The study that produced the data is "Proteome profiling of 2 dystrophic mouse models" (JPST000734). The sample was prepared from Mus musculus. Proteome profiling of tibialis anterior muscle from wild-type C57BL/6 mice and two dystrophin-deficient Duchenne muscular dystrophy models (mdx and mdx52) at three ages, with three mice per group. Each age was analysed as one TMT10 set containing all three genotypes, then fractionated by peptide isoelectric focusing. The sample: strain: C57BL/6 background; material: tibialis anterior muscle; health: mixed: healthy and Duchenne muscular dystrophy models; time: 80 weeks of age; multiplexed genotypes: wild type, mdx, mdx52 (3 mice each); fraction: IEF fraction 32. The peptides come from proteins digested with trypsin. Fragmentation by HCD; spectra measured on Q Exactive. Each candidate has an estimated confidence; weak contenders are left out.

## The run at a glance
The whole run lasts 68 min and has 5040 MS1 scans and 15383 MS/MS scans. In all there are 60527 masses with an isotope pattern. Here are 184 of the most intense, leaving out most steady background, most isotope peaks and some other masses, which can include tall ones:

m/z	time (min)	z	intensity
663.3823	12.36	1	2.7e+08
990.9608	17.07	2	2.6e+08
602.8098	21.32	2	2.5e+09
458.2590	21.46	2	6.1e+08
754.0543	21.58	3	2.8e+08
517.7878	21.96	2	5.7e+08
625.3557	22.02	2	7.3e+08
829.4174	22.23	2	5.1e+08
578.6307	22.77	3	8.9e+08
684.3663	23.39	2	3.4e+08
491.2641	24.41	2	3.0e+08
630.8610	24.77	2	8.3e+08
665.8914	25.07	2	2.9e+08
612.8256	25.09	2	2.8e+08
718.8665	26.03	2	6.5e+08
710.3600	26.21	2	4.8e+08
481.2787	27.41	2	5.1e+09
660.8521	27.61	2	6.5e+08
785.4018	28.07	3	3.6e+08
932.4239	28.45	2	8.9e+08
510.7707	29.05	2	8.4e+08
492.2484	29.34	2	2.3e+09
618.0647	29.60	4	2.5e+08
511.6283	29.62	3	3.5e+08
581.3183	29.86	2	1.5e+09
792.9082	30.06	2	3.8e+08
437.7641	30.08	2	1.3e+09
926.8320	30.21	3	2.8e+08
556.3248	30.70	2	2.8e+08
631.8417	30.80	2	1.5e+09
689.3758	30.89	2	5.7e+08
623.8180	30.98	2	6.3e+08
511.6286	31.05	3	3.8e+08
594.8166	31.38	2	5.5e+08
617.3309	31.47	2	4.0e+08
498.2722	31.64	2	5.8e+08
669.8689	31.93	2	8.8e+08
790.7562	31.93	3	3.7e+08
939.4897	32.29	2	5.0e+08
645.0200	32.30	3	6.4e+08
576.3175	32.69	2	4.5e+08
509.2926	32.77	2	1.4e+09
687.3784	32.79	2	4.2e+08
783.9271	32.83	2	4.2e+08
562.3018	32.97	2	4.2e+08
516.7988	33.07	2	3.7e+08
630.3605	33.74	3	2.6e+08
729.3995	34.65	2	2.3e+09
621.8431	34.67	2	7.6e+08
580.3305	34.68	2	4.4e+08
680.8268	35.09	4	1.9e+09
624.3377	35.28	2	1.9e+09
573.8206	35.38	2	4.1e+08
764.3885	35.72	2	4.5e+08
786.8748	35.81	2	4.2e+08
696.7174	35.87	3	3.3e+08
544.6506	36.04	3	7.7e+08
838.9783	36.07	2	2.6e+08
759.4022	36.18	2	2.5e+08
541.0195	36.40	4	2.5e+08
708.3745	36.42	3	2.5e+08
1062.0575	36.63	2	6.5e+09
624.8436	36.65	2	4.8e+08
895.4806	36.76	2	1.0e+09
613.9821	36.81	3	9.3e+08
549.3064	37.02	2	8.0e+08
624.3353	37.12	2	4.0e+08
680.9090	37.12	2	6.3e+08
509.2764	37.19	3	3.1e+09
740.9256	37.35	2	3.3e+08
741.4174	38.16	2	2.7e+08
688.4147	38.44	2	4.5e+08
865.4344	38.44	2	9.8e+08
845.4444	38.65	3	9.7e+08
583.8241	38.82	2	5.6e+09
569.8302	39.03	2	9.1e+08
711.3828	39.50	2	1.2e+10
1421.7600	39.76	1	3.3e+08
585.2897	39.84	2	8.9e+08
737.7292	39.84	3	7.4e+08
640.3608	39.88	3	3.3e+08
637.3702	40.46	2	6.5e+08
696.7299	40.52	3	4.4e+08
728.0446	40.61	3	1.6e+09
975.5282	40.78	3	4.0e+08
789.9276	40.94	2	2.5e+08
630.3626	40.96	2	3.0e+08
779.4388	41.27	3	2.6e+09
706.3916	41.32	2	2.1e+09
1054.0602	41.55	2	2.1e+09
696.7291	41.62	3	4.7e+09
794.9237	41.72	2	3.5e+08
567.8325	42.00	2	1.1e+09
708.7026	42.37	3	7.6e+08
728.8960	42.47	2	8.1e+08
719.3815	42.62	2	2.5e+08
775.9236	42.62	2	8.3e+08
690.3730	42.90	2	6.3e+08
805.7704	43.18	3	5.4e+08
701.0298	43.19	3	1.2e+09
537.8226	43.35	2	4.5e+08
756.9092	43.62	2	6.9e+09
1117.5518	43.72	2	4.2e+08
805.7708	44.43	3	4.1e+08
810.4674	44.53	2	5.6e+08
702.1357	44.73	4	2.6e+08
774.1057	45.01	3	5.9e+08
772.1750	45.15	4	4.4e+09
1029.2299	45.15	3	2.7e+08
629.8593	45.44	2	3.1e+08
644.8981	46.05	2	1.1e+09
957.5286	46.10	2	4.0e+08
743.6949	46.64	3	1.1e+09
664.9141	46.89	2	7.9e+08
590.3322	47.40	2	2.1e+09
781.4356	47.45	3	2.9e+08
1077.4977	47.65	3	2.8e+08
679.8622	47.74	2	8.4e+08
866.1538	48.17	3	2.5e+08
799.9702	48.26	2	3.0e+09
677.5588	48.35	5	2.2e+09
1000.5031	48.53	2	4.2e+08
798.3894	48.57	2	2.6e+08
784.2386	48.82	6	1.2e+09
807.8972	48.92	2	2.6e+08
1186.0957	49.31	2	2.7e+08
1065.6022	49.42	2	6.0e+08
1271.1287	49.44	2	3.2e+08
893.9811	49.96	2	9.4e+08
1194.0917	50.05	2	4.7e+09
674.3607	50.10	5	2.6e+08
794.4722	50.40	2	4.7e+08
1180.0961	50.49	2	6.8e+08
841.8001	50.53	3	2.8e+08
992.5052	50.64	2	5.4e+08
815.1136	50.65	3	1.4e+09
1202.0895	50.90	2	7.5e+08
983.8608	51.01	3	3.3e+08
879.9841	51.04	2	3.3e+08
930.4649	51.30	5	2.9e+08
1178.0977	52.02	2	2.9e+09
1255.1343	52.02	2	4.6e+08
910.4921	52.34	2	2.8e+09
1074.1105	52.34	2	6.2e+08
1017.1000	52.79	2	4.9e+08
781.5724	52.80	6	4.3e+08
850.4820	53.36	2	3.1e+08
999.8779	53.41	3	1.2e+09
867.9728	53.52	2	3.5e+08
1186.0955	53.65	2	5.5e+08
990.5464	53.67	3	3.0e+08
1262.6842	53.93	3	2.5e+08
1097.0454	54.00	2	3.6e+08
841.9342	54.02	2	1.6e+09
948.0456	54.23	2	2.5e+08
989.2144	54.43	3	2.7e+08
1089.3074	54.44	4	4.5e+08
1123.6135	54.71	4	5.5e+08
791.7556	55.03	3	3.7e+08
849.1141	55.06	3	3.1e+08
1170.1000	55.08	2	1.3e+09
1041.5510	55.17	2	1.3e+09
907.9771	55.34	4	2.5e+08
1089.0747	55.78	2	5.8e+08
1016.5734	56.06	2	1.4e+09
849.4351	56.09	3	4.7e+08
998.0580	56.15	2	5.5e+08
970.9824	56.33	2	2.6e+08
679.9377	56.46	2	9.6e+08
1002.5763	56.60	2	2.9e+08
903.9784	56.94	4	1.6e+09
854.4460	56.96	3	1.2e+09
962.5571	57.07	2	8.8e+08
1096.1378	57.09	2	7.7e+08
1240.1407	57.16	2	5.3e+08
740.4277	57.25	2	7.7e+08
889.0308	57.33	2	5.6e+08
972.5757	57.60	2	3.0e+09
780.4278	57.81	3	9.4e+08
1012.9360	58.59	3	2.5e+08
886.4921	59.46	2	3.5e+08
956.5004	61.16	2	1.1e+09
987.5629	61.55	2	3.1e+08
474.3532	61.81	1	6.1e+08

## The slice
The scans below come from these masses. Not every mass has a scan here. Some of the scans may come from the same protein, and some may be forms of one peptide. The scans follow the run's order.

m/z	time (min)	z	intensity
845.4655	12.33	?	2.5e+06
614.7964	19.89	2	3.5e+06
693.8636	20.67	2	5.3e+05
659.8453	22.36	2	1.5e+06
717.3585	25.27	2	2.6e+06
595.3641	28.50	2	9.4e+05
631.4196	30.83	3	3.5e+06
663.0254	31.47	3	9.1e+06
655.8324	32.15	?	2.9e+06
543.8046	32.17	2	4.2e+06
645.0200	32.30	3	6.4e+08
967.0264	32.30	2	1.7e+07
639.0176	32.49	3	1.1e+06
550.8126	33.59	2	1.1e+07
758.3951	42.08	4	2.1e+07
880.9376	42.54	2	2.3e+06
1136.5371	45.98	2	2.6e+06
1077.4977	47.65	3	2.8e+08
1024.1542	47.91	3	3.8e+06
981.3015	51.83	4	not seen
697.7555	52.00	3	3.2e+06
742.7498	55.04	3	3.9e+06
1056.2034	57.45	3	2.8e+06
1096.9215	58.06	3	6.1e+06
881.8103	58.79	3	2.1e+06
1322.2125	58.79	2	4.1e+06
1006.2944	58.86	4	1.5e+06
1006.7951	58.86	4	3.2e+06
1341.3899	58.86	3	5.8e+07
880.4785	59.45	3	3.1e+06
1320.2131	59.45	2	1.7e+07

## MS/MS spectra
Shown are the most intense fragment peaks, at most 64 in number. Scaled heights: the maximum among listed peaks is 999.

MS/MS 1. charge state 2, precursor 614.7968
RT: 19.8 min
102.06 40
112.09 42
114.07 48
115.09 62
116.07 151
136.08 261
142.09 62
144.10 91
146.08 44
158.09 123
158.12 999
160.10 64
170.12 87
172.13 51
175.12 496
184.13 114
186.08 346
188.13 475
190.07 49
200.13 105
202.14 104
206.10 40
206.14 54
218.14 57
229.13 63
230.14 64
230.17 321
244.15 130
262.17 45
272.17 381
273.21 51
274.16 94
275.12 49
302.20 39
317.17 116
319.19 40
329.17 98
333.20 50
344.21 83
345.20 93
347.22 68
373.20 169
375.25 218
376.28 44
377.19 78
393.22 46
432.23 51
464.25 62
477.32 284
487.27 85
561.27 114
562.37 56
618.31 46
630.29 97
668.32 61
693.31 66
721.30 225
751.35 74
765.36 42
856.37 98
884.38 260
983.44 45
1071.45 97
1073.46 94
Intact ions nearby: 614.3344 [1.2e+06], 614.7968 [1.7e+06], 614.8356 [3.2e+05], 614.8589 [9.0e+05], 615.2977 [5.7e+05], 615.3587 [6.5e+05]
Annotated peaks: 175.12 y1 | 668.32 y5 | 345.20 b1 | 432.23 b2 | 561.27 b3 | 721.30 b4 | 983.44 b6 | 158.09 y1-NH3 | 229.13 y2-NH3 | 693.31 a4 | 102.06 immonium E | 112.09 immonium R-NH3 | 136.08 immonium Y | 230.17 whole tag
Peptide: (tmt)-N(deam)SEC(cam)YVAR
How sure: high
From: Titin (Ttn, A2ASS6)

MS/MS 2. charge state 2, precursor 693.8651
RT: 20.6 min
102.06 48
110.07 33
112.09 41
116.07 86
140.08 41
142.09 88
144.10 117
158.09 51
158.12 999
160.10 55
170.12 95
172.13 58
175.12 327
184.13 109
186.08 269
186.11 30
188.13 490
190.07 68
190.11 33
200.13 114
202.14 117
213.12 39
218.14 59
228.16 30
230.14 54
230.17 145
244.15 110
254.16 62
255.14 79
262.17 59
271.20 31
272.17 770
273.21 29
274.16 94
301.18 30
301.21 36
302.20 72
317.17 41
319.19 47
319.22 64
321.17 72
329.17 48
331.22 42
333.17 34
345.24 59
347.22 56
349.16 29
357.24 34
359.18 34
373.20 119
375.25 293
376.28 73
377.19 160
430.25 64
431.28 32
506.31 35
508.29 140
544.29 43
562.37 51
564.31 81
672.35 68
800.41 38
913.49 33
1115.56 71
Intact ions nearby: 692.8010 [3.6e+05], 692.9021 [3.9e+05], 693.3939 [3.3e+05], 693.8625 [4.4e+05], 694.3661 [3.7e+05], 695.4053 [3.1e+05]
Annotated peaks: 175.12 y1 | 272.17 y2 | 301.21 b1 | 430.25 b2 | 544.29 b3 | 672.35 b4 | 800.41 b6 | 913.49 b7 | 1115.56 b9 | 158.09 y1-NH3 | 254.16 y2-H2O | 255.14 y2-NH3 | 273.21 a1 | 102.06 immonium E | 112.09 immonium R-NH3 | 230.17 whole tag
Peptide: (tmt)-AENQAGLSDPR
How sure: high
From: Titin (Ttn, A2ASS6)

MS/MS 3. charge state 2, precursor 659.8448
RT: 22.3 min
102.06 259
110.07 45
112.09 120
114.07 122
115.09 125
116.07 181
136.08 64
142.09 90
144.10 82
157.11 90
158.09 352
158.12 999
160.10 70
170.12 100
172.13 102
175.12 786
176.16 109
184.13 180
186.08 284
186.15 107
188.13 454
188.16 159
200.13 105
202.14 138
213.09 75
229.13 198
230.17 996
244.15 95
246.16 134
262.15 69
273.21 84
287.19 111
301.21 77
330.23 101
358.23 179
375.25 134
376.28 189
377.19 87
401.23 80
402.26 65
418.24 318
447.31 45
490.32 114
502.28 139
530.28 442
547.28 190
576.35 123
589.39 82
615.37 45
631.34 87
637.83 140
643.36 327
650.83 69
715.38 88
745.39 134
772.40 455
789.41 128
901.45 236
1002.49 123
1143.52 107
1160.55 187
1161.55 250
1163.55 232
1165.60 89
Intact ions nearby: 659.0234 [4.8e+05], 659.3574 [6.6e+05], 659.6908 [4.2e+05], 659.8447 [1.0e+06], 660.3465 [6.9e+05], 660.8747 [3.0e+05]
Annotated peaks: 175.12 y1 | 246.16 y2 | 418.24 y4 | 547.28 y5 | 789.41 y7 | 287.19 b1 | 401.23 b2 | 530.28 b3 | 643.36 b4 | 772.40 b5 | 901.45 b6 | 1002.49 b7 | 157.11 y1-H2O | 158.09 y1-NH3 | 229.13 y2-NH3 | 502.28 a3 | 615.37 a4 | 650.83 prec-H2O 2+ | 102.06 immonium E | 112.09 immonium R-NH3 | 230.17 whole tag
Peptide: (tmt)-GNELEETAAR
How sure: high
From: Titin (Ttn, A2ASS6)

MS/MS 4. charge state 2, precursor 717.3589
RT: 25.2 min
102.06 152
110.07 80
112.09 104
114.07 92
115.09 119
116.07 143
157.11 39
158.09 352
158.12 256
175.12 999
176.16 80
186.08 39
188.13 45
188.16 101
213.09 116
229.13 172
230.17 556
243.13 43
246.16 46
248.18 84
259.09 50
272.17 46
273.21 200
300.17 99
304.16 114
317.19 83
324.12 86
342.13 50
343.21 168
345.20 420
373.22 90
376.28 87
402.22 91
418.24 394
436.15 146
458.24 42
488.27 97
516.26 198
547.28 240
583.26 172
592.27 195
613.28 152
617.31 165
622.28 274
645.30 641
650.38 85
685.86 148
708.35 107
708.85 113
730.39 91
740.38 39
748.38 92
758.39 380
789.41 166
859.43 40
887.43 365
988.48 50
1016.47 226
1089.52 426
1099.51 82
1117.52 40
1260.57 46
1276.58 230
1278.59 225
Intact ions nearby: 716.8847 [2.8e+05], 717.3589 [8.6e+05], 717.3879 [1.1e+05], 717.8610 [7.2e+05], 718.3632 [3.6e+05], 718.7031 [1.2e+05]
Compared with scan 3, the neutral mass is about 115.03 Da heavier. Recurring here: scan 3's y1, y2, y4, y5 and y7. Shifted by that mass: scan 3's b1 to 402.22 (b2 here), b2 to 516.26 (b3 here), b3 to 645.30 (b4 here), b4 to 758.39 (b5 here), b5 to 887.43 (b6 here).
Annotated peaks: 175.12 y1 | 246.16 y2 | 317.19 y3 | 418.24 y4 | 547.28 y5 | 789.41 y7 | 1089.52 y10 | 345.20 b1 | 402.22 b2 | 516.26 b3 | 645.30 b4 | 758.39 b5 | 887.43 b6 | 1016.47 b7 | 1117.52 b8 | 157.11 y1-H2O | 158.09 y1-NH3 | 229.13 y2-NH3 | 300.17 y3-NH3 | 740.38 b5-H2O | 1099.51 b8-H2O | 488.27 a3 | 617.31 a4 | 730.39 a5 | 988.48 a7 | 708.35 prec-H2O 2+ | 708.85 prec-NH3 2+ | 243.13 internal EL | 259.09 internal EE | 102.06 immonium E | 112.09 immonium R-NH3 | 230.17 whole tag
Peptide: (tmt)-DGNELEETAAR
How sure: high
From: Titin (Ttn, A2ASS6)

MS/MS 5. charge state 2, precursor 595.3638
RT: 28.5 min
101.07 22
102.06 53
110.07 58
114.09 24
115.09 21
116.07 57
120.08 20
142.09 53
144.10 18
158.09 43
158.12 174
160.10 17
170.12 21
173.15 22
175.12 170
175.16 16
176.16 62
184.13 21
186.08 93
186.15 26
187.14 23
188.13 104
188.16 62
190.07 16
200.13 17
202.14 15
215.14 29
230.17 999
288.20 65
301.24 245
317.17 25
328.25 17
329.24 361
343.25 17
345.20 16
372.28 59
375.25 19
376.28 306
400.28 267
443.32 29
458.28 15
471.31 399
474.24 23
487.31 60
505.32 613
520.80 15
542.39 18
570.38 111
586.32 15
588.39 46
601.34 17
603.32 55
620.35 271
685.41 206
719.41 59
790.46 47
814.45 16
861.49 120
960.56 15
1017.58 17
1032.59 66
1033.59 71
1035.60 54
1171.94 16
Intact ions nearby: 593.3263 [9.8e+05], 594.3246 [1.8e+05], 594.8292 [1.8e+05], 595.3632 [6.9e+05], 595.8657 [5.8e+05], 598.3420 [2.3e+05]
Annotated peaks: 376.28 y1 | 505.32 y2 | 620.35 y3 | 719.41 y4 | 790.46 y5 | 861.49 y6 | 329.24 b1 | 400.28 b2 | 471.31 b3 | 570.38 b4 | 685.41 b5 | 814.45 b6 | 487.31 y2-H2O | 603.32 y3-NH3 | 301.24 a1 | 372.28 a2 | 443.32 a3 | 542.39 a4 | 102.06 immonium E | 230.17 whole tag
Peptide: (tmt)-VAAVN(deam)EK(tmt)
How sure: high
From: Titin (Ttn, A2ASS6)

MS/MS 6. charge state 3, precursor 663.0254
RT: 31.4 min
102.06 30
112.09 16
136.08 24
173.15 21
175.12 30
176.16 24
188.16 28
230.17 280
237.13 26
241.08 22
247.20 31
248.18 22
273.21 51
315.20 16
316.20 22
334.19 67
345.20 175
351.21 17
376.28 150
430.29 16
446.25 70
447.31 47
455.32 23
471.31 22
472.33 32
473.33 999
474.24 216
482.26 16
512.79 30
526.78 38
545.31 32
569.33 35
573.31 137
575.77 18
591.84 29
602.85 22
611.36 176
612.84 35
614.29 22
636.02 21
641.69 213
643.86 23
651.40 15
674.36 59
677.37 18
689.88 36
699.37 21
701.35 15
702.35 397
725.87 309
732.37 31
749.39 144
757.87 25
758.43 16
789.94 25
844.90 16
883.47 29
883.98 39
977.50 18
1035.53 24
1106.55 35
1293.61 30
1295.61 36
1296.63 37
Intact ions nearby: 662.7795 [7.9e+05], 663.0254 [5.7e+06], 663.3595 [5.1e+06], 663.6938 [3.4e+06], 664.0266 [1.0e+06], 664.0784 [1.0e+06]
Annotated peaks: 376.28 y1 | 473.33 y2 | 345.20 b1 | 474.24 b2 | 573.31 b3 | 702.35 b4 | 526.78 b7 2+ | 757.87 b11 2+ | 455.32 y2-H2O | 758.43 y5-CH4SO | 699.37 y10-NH3 2+ | 1035.53 b7-NH3 | 446.25 a2 | 545.31 a3 | 674.36 a4 | 641.69 prec-CH4SO 3+ | 351.21 internal PPR | 102.06 immonium E | 112.09 immonium R-NH3 | 230.17 whole tag
Peptide: (tmt)-DEVEPPRISM(ox)DPK(tmt)
How sure: high
From: Titin (Ttn, A2ASS6)

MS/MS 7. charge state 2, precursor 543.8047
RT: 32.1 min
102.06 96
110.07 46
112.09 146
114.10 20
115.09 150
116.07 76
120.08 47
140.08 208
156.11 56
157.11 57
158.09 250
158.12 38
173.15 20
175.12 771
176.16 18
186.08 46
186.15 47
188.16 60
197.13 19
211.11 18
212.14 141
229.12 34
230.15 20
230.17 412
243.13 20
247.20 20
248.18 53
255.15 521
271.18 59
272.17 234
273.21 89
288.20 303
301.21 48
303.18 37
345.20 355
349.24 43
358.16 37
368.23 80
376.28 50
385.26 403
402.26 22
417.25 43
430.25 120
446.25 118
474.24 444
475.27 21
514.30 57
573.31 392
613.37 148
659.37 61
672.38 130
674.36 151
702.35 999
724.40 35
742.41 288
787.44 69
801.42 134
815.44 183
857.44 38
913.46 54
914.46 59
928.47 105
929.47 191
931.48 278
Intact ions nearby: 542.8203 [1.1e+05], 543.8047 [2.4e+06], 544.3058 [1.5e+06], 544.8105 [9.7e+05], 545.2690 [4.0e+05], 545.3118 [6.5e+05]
Annotated peaks: 175.12 y1 | 272.17 y2 | 385.26 y3 | 514.30 y4 | 613.37 y5 | 742.41 y6 | 345.20 b1 | 474.24 b2 | 573.31 b3 | 702.35 b4 | 815.44 b5 | 157.11 y1-H2O | 158.09 y1-NH3 | 255.15 y2-NH3 | 368.23 y3-NH3 | 724.40 y6-H2O | 446.25 a2 | 674.36 a4 | 787.44 a5 | 211.11 internal EV-H2O | 229.12 internal EV | 243.13 internal EL | 358.16 internal EVE | 102.06 immonium E | 112.09 immonium R-NH3 | 230.17 whole tag
Peptide: (tmt)-DEVELPR
How sure: high
From: Titin (Ttn, A2ASS6)

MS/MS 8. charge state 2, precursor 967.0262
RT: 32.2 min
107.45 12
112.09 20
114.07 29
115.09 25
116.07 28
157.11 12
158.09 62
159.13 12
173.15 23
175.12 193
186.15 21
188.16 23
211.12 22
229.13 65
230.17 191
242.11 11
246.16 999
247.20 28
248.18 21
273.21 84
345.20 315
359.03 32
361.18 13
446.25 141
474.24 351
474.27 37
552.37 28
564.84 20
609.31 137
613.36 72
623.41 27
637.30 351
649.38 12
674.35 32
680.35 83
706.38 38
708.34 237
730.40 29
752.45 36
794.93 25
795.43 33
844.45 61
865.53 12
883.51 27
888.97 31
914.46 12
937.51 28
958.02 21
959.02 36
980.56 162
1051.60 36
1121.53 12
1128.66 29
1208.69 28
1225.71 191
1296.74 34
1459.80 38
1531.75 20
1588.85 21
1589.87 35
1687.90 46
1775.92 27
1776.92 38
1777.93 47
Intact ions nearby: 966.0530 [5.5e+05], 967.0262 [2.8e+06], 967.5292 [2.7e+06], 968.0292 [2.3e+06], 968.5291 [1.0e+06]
Annotated peaks: 175.12 y1 | 246.16 y2 | 361.18 y3 | 474.27 y4 | 674.35 y6 | 1128.66 y8 | 564.84 y8 2+ | 1225.71 y9 | 613.36 y9 2+ | 1296.74 y10 | 1588.85 y12 | 794.93 y12 2+ | 345.20 b1 | 474.24 b2 | 637.30 b3 | 708.34 b4 | 730.40 b9 2+ | 1687.90 b11 | 844.45 b11 2+ | 157.11 y1-H2O | 158.09 y1-NH3 | 229.13 y2-NH3 | 1208.69 y9-NH3 | 446.25 a2 | 609.31 a3 | 680.35 a4 | 958.02 prec-H2O 2+ | 552.37 internal PPK(tmt) | 623.41 internal APPK(tmt) | 752.45 internal PPK(tmt)AE | 865.53 internal PPK(tmt)AEL | 883.51 internal PK(tmt)AELD | 112.09 immonium R-NH3 | 230.17 whole tag | 795.43 y12 2+ isotope
Peptide: (tmt)-DEYAPPK(tmt)AELDAR
How sure: high
From: Titin (Ttn, A2ASS6)

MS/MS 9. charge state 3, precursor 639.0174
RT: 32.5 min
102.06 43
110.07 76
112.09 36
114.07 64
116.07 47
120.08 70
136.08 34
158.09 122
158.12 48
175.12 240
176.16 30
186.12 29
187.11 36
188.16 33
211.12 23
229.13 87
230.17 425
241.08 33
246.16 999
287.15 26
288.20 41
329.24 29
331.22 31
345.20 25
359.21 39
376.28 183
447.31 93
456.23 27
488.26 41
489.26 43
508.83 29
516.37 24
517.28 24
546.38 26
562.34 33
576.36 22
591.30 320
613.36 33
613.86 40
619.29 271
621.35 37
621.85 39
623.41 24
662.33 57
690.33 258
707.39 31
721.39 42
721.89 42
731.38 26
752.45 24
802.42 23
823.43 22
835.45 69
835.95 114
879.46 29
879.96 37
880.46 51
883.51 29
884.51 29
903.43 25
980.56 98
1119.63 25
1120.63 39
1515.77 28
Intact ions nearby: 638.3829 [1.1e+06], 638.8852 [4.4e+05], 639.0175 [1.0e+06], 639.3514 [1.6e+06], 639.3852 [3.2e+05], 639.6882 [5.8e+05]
Relative to scan 8, this peptide measures about 18.01 Da lighter. Recurring here: scan 8's b1, y1, y2 and y9 2+. Shifted by that mass, divided by the ion's charge: scan 8's b2 to 456.23, b3 to 619.29, b4 to 690.33, b9 2+ to 721.39, b11 2+ to 835.45.
Annotated peaks: 175.12 y1 | 246.16 y2 | 613.36 y9 2+ | 345.20 b1 | 456.23 b2 | 619.29 b3 | 690.33 b4 | 621.35 b7 2+ | 721.39 b9 2+ | 835.45 b11 2+ | 158.09 y1-NH3 | 229.13 y2-NH3 | 721.89 y11-NH3 2+ | 591.30 a3 | 662.33 a4 | 623.41 internal APPK(tmt) | 752.45 internal PPK(tmt)AE | 883.51 internal PK(tmt)AELD | 102.06 immonium E | 112.09 immonium R-NH3 | 136.08 immonium Y | 230.17 whole tag | 613.86 y9 2+ isotope | 621.85 b7 2+ isotope | 835.95 b11 2+ isotope | 884.51 internal PK(tmt)AELD isotope
Peptide: (tmt)-DE(-h2o)YAPPK(tmt)AELDAR
How sure: medium
Not ruled out: (tmt)-D(-h2o)EYAPPK(tmt)AELDAR - very low
From: Titin (Ttn, A2ASS6)

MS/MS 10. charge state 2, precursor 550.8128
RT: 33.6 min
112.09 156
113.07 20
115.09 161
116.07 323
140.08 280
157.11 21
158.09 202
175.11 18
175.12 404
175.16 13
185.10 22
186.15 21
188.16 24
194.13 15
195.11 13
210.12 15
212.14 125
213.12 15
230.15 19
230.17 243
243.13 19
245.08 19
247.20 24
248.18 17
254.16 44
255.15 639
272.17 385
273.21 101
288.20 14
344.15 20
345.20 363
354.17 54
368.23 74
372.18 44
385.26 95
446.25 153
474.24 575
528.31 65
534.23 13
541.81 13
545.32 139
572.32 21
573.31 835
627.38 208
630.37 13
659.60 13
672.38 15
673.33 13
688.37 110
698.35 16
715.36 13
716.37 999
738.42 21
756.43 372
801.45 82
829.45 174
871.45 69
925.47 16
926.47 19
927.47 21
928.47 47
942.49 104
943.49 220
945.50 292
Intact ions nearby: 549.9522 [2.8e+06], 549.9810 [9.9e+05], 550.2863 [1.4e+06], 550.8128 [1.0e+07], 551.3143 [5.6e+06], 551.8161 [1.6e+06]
Relative to scan 7, the neutral mass is about 14.02 Da heavier. Shared peaks include that scan's b1, b2, b3, y1, y2 and y3. Shifted by that mass: scan 7's b4 to 716.37, b5 to 829.45, y4 to 528.31, y5 to 627.38, y6 to 756.43.
Annotated peaks: 175.12 y1 | 272.17 y2 | 385.26 y3 | 528.31 y4 | 627.38 y5 | 756.43 y6 | 345.20 b1 | 474.24 b2 | 573.31 b3 | 716.37 b4 | 829.45 b5 | 157.11 y1-H2O | 158.09 y1-NH3 | 254.16 y2-H2O | 255.15 y2-NH3 | 368.23 y3-NH3 | 738.42 y6-H2O | 698.35 b4-H2O | 446.25 a2 | 545.32 a3 | 688.37 a4 | 801.45 a5 | 541.81 prec-H2O 2+ | 243.13 internal VE(me) | 354.17 internal EVE(me)-H2O | 372.18 internal EVE(me) | 112.09 immonium R-NH3 | 230.17 whole tag
Peptide: (tmt)-DEVE(me)LPR
How sure: fairly high
From: Titin (Ttn, A2ASS6)

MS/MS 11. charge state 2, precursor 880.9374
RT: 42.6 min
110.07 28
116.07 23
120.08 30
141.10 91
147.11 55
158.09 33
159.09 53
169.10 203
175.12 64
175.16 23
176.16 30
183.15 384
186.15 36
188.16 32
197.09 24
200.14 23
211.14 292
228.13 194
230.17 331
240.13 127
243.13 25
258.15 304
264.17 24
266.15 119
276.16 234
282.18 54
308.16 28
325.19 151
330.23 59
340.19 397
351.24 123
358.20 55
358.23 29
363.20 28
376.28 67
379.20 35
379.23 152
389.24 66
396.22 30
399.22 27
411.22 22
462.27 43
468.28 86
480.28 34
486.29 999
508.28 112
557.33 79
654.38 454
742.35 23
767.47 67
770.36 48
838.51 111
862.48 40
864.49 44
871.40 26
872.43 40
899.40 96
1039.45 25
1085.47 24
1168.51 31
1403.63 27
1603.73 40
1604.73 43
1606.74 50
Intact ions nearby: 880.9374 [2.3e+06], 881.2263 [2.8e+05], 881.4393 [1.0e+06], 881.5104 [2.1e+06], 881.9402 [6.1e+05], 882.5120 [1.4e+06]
Annotated peaks: 175.12 y1 | 363.20 y3 | 462.27 y4 | 862.48 y7 | 1403.63 y12 | 358.23 b1 | 770.36 b5 | 899.40 b6 | 1085.47 b7 | 158.09 y1-NH3 | 1168.51 b8-H2O | 330.23 a1 | 742.35 a5 | 871.40 a6 | 872.43 prec-NH3 2+ | 159.09 immonium W | 230.17 whole tag
Peptide: (tmt)-QGD(-h2o)EEEWTIVSTR
How sure: very low
From: Titin (Ttn, A2ASS6), if the peptide is right

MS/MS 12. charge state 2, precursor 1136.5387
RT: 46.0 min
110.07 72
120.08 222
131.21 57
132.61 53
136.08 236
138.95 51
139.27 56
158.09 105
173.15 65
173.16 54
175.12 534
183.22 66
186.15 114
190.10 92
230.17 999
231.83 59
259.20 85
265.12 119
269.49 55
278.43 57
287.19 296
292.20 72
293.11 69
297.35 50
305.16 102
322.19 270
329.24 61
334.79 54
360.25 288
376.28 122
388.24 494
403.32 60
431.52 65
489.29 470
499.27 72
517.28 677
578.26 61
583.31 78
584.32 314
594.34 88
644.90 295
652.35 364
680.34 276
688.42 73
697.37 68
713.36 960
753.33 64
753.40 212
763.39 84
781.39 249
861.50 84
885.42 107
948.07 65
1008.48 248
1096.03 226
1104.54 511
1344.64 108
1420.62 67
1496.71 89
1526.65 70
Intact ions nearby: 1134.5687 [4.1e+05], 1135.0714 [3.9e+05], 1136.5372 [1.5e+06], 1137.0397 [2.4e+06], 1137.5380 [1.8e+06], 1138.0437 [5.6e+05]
Annotated peaks: 175.12 y1 | 322.19 y2 | 584.32 y4 | 713.36 y5 | 885.42 y7 | 1344.64 y12 | 287.19 b1 | 388.24 b2 | 517.28 b3 | 680.34 b4 | 781.39 b5 | 158.09 y1-NH3 | 305.16 y2-NH3 | 499.27 b3-H2O | 763.39 b5-H2O | 1008.48 b8-CH4SO | 259.20 a1 | 360.25 a2 | 489.29 a3 | 652.35 a4 | 753.40 a5 | 1104.54 prec-CH4SO 2+ | 265.12 internal YT | 293.11 internal EY | 120.08 immonium F | 136.08 immonium Y | 230.17 whole tag
Peptide: (tmt)-GTEYTM(ox)SGLTTGDEYVFR
How sure: high
From: Titin (Ttn, A2ASS6)

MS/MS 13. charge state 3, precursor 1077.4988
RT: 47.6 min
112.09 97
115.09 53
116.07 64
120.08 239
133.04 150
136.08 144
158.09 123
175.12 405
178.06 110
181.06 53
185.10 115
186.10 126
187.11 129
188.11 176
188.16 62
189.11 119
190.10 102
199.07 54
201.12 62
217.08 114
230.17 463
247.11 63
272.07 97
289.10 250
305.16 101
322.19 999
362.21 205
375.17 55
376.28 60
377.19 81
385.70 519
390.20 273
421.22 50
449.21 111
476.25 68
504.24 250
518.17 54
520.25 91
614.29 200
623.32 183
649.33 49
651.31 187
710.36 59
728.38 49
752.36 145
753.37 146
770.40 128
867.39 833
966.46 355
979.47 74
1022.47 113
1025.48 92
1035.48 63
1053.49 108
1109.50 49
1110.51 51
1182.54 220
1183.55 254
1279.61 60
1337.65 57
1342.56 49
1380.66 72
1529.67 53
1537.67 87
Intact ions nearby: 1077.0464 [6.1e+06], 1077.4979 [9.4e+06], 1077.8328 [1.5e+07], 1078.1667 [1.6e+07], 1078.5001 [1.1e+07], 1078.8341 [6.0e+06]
Annotated peaks: 175.12 y1 | 322.19 y2 | 614.29 y4 | 770.40 y5 | 385.70 y5 2+ | 520.25 y8 2+ | 390.20 b1 | 504.24 b2 | 651.31 b3 | 752.36 b4 | 867.39 b5 | 966.46 b6 | 1053.49 b7 | 1182.54 b8 | 1342.56 b9 | 158.09 y1-NH3 | 305.16 y2-NH3 | 753.37 y5-NH3 | 377.19 y5-NH3 2+ | 1022.47 y8-NH3 | 1109.50 y9-NH3 | 1279.61 y11-NH3 | 1380.66 y12-NH3 | 1035.48 b7-H2O | 362.21 a1 | 476.25 a2 | 623.32 a3 | 187.11 internal VS | 199.07 internal TD-H2O | 201.12 internal TV | 217.08 internal TD | 289.10 internal C(cam)Q | 449.21 internal RYE | 112.09 immonium R-NH3 | 120.08 immonium F | 133.04 immonium C(cam) | 136.08 immonium Y | 230.17 whole tag | 1110.51 y9-NH3 isotope | 1183.55 b8 isotope
Peptide: (tmt)-C(cam)NFTDVSEC(cam)QYTVTGLSPGDRYEFR
How sure: high
From: Titin (Ttn, A2ASS6)

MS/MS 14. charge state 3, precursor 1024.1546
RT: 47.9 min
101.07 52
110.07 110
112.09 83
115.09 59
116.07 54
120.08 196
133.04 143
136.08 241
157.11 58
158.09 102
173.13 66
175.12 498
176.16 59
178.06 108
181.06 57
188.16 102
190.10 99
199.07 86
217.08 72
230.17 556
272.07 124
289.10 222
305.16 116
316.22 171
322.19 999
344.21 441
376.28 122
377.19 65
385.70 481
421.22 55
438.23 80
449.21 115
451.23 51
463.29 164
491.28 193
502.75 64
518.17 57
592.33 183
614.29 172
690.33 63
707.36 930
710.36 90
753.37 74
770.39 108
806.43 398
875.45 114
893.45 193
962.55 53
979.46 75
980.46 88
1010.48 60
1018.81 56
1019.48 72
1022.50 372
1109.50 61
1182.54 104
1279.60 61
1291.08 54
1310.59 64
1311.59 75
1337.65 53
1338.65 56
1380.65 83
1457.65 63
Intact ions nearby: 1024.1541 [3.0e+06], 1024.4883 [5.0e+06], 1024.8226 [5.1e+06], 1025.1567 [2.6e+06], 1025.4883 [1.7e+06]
Against scan 13, the neutral mass is about 160.03 Da lighter. The peaks in common include that scan's y1, y2, y4, y5 and y5 2+. Shifted by that mass: scan 13's b2 to 344.21 (b1 here), b3 to 491.28 (b2 here), b4 to 592.33 (b3 here), b5 to 707.36 (b4 here), b6 to 806.43 (b5 here).
Annotated peaks: 175.12 y1 | 322.19 y2 | 451.23 y3 | 614.29 y4 | 770.39 y5 | 385.70 y5 2+ | 344.21 b1 | 491.28 b2 | 592.33 b3 | 707.36 b4 | 806.43 b5 | 893.45 b6 | 1022.50 b7 | 1182.54 b8 | 1310.59 b9 | 157.11 y1-H2O | 158.09 y1-NH3 | 305.16 y2-NH3 | 753.37 y5-NH3 | 377.19 y5-NH3 2+ | 1109.50 y9-NH3 | 1279.60 y11-NH3 | 1380.65 y12-NH3 | 690.33 b4-NH3 | 875.45 b6-H2O | 316.22 a1 | 463.29 a2 | 199.07 internal TD-H2O | 217.08 internal TD | 289.10 internal C(cam)Q | 449.21 internal RYE | 101.07 immonium Q | 112.09 immonium R-NH3 | 120.08 immonium F | 133.04 immonium C(cam) | 136.08 immonium Y | 230.17 whole tag | 1311.59 b9 isotope
Peptide: (tmt)-NFTDVSEC(cam)QYTVTGLSPGDRYEFR
How sure: high
From: Titin (Ttn, A2ASS6)

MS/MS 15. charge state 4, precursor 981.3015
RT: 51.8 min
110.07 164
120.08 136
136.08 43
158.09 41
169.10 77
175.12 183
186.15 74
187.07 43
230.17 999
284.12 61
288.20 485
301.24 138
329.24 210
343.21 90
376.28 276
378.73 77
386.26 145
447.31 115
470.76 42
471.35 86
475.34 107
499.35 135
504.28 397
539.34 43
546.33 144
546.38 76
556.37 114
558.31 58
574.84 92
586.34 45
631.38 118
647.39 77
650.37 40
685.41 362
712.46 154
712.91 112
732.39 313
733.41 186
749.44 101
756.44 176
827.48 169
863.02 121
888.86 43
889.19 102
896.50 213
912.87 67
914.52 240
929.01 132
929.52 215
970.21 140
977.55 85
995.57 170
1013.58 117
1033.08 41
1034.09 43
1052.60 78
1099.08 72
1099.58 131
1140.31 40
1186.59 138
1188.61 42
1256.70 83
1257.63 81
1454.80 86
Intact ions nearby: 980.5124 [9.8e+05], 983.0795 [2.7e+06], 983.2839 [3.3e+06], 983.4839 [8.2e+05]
Annotated peaks: 175.12 y1 | 288.20 y2 | 504.28 y4 | 732.39 y6 | 1186.59 y10 | 1257.63 y11 | 929.01 y14 2+ | 1099.58 y17 2+ | 329.24 b1 | 386.26 b2 | 499.35 b3 | 556.37 b4 | 685.41 b5 | 756.44 b6 | 827.48 b7 | 914.52 b8 | 1013.58 b9 | 863.02 b14 2+ | 889.19 b20 3+ | 912.87 b21 3+ | 1140.31 b27 3+ | 158.09 y1-NH3 | 896.50 b8-H2O | 995.57 b9-H2O | 301.24 a1 | 471.35 a3 | 169.10 internal AP | 187.07 internal GE | 712.46 internal PGTVK(tmt) | 230.17 whole tag | 929.52 y14 2+ isotope
Peptide: (tmt)-VGLGEAASVPGTVK(tmt)PEDK(tmt)LEAPELDLDSELR
How sure: high
From: Titin (Ttn, A2ASS6)

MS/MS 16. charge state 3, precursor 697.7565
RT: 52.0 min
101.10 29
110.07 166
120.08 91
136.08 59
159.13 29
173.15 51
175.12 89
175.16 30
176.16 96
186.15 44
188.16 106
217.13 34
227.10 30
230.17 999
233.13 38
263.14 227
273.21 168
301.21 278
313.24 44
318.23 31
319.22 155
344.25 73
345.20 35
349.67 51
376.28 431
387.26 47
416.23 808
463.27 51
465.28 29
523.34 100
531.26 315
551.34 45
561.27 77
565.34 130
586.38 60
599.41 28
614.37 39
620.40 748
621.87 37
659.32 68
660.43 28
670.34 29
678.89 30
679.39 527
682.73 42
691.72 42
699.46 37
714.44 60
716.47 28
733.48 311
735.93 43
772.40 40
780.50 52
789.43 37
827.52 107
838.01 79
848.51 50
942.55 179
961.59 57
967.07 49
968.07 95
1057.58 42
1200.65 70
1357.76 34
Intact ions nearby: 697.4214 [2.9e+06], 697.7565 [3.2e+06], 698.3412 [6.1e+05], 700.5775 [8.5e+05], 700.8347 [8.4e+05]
Annotated peaks: 376.28 y1 | 523.34 y2 | 620.40 y3 | 733.48 y4 | 848.51 y5 | 961.59 y6 | 716.47 y8 2+ | 780.50 y9 2+ | 838.01 y10 2+ | 301.21 b1 | 416.23 b2 | 531.26 b3 | 659.32 b4 | 772.40 b5 | 565.34 b6 2+ | 621.87 b7 2+ | 1357.76 b8 | 679.39 b8 2+ | 735.93 b9 2+ | 273.21 a1 | 586.38 internal K(tmt)ID | 599.41 internal QLK(tmt) | 699.46 internal LK(tmt)ID | 714.44 internal DQLK(tmt) | 120.08 immonium F | 230.17 whole tag
Peptide: (tmt)-AN(deam)DQLK(tmt)IDIPFK(tmt) as its M+1 isotope
How sure: fairly high
From: Titin (Ttn, A2ASS6)

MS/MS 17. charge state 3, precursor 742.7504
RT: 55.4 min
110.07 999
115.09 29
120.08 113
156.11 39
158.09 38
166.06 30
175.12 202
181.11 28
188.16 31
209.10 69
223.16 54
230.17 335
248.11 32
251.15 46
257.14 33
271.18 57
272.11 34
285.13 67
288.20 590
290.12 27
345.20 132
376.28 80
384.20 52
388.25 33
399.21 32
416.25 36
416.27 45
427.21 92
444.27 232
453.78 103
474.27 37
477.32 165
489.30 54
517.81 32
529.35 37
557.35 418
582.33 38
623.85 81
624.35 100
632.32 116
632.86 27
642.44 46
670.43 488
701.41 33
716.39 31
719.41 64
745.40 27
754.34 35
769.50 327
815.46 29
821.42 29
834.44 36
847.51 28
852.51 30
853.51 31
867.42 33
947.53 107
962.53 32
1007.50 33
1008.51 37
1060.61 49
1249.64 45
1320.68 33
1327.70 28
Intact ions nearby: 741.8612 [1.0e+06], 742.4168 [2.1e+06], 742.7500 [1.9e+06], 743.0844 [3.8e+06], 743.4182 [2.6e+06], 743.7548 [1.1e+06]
Annotated peaks: 175.12 y1 | 288.20 y2 | 474.27 y4 | 716.39 y6 | 815.46 y7 | 962.53 y8 | 1249.64 y11 | 1320.68 y12 | 345.20 b1 | 444.27 b2 | 557.35 b3 | 670.43 b4 | 769.50 b5 | 453.78 b6 2+ | 489.30 b7 2+ | 517.81 b8 2+ | 582.33 b9 2+ | 632.86 b10 2+ | 158.09 y1-NH3 | 271.18 y2-NH3 | 623.85 b10-H2O 2+ | 416.27 a2 | 529.35 a3 | 642.44 a4 | 181.11 internal HA-CO | 209.10 internal HA | 110.07 immonium H | 120.08 immonium F | 230.17 whole tag | 624.35 b10-H2O 2+ isotope
Peptide: (tmt)-DVIIVHAGETFVLEADIR
How sure: high
From: Titin (Ttn, A2ASS6)

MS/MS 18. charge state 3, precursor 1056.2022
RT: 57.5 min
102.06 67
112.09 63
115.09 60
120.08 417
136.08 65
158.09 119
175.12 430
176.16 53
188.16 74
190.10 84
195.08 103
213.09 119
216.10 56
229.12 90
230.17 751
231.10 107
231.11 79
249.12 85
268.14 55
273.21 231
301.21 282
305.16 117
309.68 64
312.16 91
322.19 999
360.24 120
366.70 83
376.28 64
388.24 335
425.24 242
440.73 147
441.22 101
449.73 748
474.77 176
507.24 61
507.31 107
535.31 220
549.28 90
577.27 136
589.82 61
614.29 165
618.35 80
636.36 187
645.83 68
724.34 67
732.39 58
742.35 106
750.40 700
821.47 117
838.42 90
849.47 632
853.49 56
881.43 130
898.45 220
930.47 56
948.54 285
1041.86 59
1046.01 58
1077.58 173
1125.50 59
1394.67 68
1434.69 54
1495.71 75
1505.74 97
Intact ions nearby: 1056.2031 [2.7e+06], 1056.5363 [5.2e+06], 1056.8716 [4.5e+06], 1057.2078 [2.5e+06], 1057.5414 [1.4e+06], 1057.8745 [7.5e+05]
Annotated peaks: 175.12 y1 | 322.19 y2 | 614.29 y4 | 898.45 y6 | 449.73 y6 2+ | 507.24 y7 2+ | 930.47 y15 2+ | 301.21 b1 | 388.24 b2 | 535.31 b3 | 636.36 b4 | 750.40 b5 | 849.47 b6 | 948.54 b7 | 1077.58 b8 | 158.09 y1-NH3 | 305.16 y2-NH3 | 881.43 y6-NH3 | 440.73 y6-H2O 2+ | 441.22 y6-NH3 2+ | 1125.50 y8-NH3 | 1394.67 y11-NH3 | 1495.71 y12-NH3 | 618.35 b4-H2O | 732.39 b5-H2O | 273.21 a1 | 360.24 a2 | 507.31 a3 | 821.47 a6 | 213.09 internal ET-H2O | 216.10 internal TN | 229.12 internal VE | 231.10 internal ET | 231.11 internal FT-H2O | 249.12 internal FT | 577.27 internal QRYE | 102.06 immonium E | 112.09 immonium R-NH3 | 120.08 immonium F | 136.08 immonium Y | 230.17 whole tag
Peptide: (tmt)-ASFTNVVETEFTVTGLVEDQRYEFR
How sure: high
From: Titin (Ttn, A2ASS6)

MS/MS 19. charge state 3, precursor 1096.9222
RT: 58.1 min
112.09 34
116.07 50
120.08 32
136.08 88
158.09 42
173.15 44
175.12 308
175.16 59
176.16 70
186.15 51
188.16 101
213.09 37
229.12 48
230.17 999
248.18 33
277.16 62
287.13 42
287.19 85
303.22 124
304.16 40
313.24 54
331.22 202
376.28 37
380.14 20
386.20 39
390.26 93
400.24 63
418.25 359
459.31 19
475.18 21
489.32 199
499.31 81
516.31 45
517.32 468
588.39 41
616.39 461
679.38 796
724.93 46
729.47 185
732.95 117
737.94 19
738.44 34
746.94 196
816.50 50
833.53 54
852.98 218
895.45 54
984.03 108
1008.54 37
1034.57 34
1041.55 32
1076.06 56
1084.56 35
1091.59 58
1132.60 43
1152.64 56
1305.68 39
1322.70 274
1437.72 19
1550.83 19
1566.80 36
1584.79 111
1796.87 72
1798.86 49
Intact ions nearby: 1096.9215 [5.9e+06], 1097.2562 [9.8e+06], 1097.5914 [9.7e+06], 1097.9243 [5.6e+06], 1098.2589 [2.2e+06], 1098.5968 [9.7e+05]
Annotated peaks: 175.12 y1 | 304.16 y2 | 516.31 y4 | 679.38 y5 | 895.45 y7 | 1008.54 y8 | 1322.70 y12 | 1437.72 y13 | 1584.79 y14 | 1796.87 y16 | 331.22 b1 | 418.25 b2 | 517.32 b3 | 616.39 b4 | 729.47 b5 | 816.50 b6 | 1034.57 b7 | 746.94 b9 2+ | 852.98 b11 2+ | 984.03 b13 2+ | 1084.56 b16 2+ | 1305.68 b20 2+ | 158.09 y1-NH3 | 287.13 y2-NH3 | 386.20 y3-NH3 | 400.24 b2-H2O | 499.31 b3-H2O | 737.94 b9-H2O 2+ | 1076.06 b16-NH3 2+ | 1132.60 b17-NH3 2+ | 303.22 a1 | 390.26 a2 | 489.32 a3 | 588.39 a4 | 213.09 internal PD | 229.12 internal VE | 277.16 internal YL | 380.14 internal TDY | 459.31 internal TK(tmt) | 475.18 internal PDFD | 112.09 immonium R-NH3 | 120.08 immonium F | 136.08 immonium Y | 230.17 whole tag | 738.44 b9-H2O 2+ isotope
Peptide: (tmt)-TSVVLSW(diox)TK(tmt)PDFDGGSIITDYLVER
How sure: fairly high
From: Titin (Ttn, A2ASS6)

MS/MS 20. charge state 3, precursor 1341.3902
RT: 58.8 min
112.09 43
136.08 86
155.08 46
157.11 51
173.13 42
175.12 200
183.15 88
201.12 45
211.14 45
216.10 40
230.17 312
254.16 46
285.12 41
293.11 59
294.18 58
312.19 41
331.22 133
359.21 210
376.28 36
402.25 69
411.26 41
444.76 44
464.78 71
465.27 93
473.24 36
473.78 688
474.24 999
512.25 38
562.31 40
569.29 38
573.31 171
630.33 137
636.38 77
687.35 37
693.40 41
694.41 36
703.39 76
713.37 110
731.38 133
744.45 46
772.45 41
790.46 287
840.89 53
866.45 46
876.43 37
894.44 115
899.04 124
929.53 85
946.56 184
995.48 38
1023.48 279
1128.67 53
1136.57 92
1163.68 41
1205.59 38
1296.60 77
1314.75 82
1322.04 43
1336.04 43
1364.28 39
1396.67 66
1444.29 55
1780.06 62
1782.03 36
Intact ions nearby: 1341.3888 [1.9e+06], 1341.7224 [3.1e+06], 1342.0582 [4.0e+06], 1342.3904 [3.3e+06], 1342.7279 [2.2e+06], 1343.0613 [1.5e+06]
Annotated peaks: 175.12 y1 | 636.38 y6 | 693.40 y7 | 790.46 y8 | 946.56 y9 | 473.78 y9 2+ | 899.04 y17 2+ | 359.21 b1 | 474.24 b2 | 573.31 b3 | 630.33 b4 | 731.38 b5 | 894.44 b6 | 1023.48 b7 | 1136.57 b8 | 1296.60 b9 | 157.11 y1-H2O | 929.53 y9-NH3 | 465.27 y9-NH3 2+ | 1780.06 y17-NH3 | 713.37 b5-H2O | 876.43 b6-H2O | 331.22 a1 | 703.39 a5 | 866.45 a6 | 995.48 a7 | 155.08 internal PG | 173.13 internal SI-CO | 183.15 internal PI-CO | 201.12 internal SI | 211.14 internal PI | 216.10 internal NT | 254.16 internal RP | 293.11 internal YE | 294.18 internal PIT-H2O | 312.19 internal PIT | 411.26 internal ITVP | 112.09 immonium R-NH3 | 136.08 immonium Y | 230.17 whole tag
Peptide: (tmt)-EDVGTYELC(cam)VSNTAGSITVPITVIVLDRPGPPGPIR
How sure: fairly high
From: Titin (Ttn, A2ASS6)

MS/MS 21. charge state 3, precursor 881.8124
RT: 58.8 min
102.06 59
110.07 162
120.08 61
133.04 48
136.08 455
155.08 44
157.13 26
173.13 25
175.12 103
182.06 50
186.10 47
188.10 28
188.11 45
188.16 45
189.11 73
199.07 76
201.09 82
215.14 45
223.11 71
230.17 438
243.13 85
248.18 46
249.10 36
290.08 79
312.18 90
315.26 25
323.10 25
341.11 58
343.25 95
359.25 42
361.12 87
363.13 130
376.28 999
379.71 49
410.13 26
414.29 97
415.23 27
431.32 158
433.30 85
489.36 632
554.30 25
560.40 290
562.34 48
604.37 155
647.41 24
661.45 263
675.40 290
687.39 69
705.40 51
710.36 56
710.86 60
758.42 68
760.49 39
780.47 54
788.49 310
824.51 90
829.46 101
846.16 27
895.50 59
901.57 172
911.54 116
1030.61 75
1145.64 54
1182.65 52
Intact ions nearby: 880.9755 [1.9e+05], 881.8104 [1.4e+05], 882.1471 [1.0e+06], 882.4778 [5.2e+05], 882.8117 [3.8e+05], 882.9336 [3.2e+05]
Annotated peaks: 376.28 y1 | 489.36 y2 | 560.40 y3 | 661.45 y4 | 824.51 y5 | 911.54 y6 | 343.25 b1 | 414.29 b2 | 604.37 b3 | 675.40 b4 | 788.49 b5 | 901.57 b6 | 1030.61 b7 | 1145.64 b8 | 359.25 y1-NH3 | 315.26 a1 | 647.41 a4 | 760.49 a5 | 201.09 internal EA | 215.14 internal IE-CO | 243.13 internal IE | 290.08 internal C(cam)E | 361.12 internal C(cam)EA | 102.06 immonium E | 133.04 immonium C(cam) | 136.08 immonium Y | 230.17 whole tag
Peptide: (tmt)-LAW(kyn)ALIEDNC(cam)EALSYTAIK(tmt)
How sure: fairly high
From: Titin (Ttn, A2ASS6)

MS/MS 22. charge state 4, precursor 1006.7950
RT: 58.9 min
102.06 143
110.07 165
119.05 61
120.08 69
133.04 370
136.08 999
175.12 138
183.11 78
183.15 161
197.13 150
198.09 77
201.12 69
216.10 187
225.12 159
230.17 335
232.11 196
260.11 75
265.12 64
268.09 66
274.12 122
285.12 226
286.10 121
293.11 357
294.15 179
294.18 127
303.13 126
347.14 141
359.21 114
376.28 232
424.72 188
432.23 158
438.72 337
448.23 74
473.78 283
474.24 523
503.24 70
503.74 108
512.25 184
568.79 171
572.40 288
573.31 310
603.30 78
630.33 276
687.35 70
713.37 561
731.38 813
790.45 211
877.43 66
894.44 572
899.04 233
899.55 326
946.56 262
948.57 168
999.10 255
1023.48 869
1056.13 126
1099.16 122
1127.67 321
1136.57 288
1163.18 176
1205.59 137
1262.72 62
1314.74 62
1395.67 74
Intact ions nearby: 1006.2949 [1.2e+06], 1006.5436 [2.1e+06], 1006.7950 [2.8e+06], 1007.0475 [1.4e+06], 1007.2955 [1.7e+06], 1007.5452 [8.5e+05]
Annotated peaks: 175.12 y1 | 790.45 y8 | 946.56 y9 | 473.78 y9 2+ | 899.04 y17 2+ | 948.57 y18 2+ | 999.10 y19 2+ | 1099.16 y21 2+ | 1127.67 y22 2+ | 1163.18 y23 2+ | 359.21 b1 | 474.24 b2 | 573.31 b3 | 630.33 b4 | 731.38 b5 | 894.44 b6 | 1023.48 b7 | 1136.57 b8 | 1395.67 b10 | 713.37 b5-H2O | 183.11 internal SI-H2O | 197.13 internal VP | 198.09 internal NT-H2O | 201.12 internal SI | 216.10 internal NT | 232.11 internal C(cam)V-CO | 260.11 internal C(cam)V | 265.12 internal TY | 274.12 internal LC(cam) | 285.12 internal SNT-H2O | 293.11 internal YE | 303.13 internal SNT | 347.14 internal C(cam)VS | 102.06 immonium E | 133.04 immonium C(cam) | 136.08 immonium Y | 230.17 whole tag
Peptide: (tmt)-EDVGTYELC(cam)VSNTAGSITVPITVIVLDRPGPPGPIR as its M+2 isotope
How sure: fairly high
Not ruled out: (tmt)-EDVGTYELC(cam)VSN(deam)TAGSITVPITVIVLDRPGPPGPIR as its M+1 isotope - very low
From: Titin (Ttn, A2ASS6)

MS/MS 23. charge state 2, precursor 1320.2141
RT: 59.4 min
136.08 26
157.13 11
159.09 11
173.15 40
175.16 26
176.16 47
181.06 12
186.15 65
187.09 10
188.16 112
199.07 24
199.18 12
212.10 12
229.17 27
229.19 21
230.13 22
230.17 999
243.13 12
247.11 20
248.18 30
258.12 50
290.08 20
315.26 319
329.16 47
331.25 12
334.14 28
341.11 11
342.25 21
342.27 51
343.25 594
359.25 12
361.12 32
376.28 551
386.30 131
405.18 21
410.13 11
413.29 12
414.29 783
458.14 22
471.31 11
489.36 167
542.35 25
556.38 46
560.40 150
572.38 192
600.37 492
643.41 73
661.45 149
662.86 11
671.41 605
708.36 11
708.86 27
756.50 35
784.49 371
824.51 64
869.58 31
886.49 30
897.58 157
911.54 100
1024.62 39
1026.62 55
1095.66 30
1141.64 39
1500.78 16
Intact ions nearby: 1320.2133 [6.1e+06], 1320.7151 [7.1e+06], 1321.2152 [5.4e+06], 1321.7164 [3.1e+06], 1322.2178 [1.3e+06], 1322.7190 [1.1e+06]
Relative to scan 21, the neutral mass is about 4.00 Da lighter. Shared peaks include that scan's b1, b2, y1, y2, y3, y4, y5 and y6. Shifted by that mass: scan 21's b3 to 600.37, b4 to 671.41, b5 to 784.49, b6 to 897.58, b7 to 1026.62.
Annotated peaks: 376.28 y1 | 489.36 y2 | 560.40 y3 | 661.45 y4 | 824.51 y5 | 911.54 y6 | 1024.62 y7 | 1095.66 y8 | 343.25 b1 | 414.29 b2 | 600.37 b3 | 671.41 b4 | 784.49 b5 | 897.58 b6 | 1026.62 b7 | 1141.64 b8 | 359.25 y1-NH3 | 315.26 a1 | 386.30 a2 | 572.38 a3 | 643.41 a4 | 756.50 a5 | 869.58 a6 | 230.13 internal AW-CO | 243.13 internal IE | 258.12 internal AW | 290.08 internal C(cam)E | 329.16 internal AWA | 361.12 internal C(cam)EA | 136.08 immonium Y | 159.09 immonium W | 230.17 whole tag
Peptide: (tmt)-LAWALIEDNC(cam)EALSYTAIK(tmt)
How sure: high
From: Titin (Ttn, A2ASS6)

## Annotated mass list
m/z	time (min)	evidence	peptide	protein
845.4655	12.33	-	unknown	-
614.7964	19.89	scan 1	(tmt)-N(deam)SEC(cam)YVAR	Ttn
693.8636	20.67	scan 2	(tmt)-AENQAGLSDPR	Ttn
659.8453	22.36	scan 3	(tmt)-GNELEETAAR	Ttn
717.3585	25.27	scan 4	(tmt)-DGNELEETAAR	Ttn
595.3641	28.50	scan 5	(tmt)-VAAVN(deam)EK(tmt)	Ttn
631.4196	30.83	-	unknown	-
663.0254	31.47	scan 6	(tmt)-DEVEPPRISM(ox)DPK(tmt)	Ttn
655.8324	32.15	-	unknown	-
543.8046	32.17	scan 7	(tmt)-DEVELPR	Ttn
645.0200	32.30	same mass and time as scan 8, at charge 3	(tmt)-DEYAPPK(tmt)AELDAR	Ttn
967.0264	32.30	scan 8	(tmt)-DEYAPPK(tmt)AELDAR	Ttn
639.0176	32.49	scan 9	(tmt)-DE(-h2o)YAPPK(tmt)AELDAR (site uncertain)	Ttn
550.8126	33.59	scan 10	(tmt)-DEVE(me)LPR	Ttn
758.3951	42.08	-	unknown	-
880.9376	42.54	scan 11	(tmt)-QGD(-h2o)EEEWTIVSTR (only a guess)	Ttn, if the peptide is right
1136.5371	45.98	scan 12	(tmt)-GTEYTM(ox)SGLTTGDEYVFR	Ttn
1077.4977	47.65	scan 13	(tmt)-C(cam)NFTDVSEC(cam)QYTVTGLSPGDRYEFR	Ttn
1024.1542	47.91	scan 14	(tmt)-NFTDVSEC(cam)QYTVTGLSPGDRYEFR	Ttn
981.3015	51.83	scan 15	(tmt)-VGLGEAASVPGTVK(tmt)PEDK(tmt)LEAPELDLDSELR	Ttn
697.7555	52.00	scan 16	(tmt)-AN(deam)DQLK(tmt)IDIPFK(tmt) as its M+1 isotope	Ttn
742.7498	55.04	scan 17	(tmt)-DVIIVHAGETFVLEADIR	Ttn
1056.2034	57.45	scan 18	(tmt)-ASFTNVVETEFTVTGLVEDQRYEFR	Ttn
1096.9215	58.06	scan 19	(tmt)-TSVVLSW(diox)TK(tmt)PDFDGGSIITDYLVER	Ttn
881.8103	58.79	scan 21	(tmt)-LAW(kyn)ALIEDNC(cam)EALSYTAIK(tmt)	Ttn
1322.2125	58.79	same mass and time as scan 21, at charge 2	(tmt)-LAW(kyn)ALIEDNC(cam)EALSYTAIK(tmt)	Ttn
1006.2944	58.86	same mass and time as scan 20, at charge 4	(tmt)-EDVGTYELC(cam)VSNTAGSITVPITVIVLDRPGPPGPIR	Ttn
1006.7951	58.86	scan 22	(tmt)-EDVGTYELC(cam)VSNTAGSITVPITVIVLDRPGPPGPIR as its M+2 isotope	Ttn
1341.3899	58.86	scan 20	(tmt)-EDVGTYELC(cam)VSNTAGSITVPITVIVLDRPGPPGPIR	Ttn
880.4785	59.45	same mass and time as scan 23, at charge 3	(tmt)-LAWALIEDNC(cam)EALSYTAIK(tmt)	Ttn
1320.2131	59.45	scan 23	(tmt)-LAWALIEDNC(cam)EALSYTAIK(tmt)	Ttn

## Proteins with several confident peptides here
- Scans 1, 2, 3, 4, 5, 6, 7, 8, 9, 10, 12, 13, 14, 15, 16, 17, 18, 19, 20, 21, 22 and 23: 18 peptides of Titin (Ttn, A2ASS6). These scans cover residues 24325-24337, 25300-25307, 25407-25413, 25790-25820, 26441-26465, 26504-26521, 26533-26543, 27157-27163, 27197-27208, 27249-27284, 27928-27945, 28238-28248, 29266-29290, 29692-29716, 29886-29904 and 30828-30840 of its 35213 residues. Scan 11 may belong here too.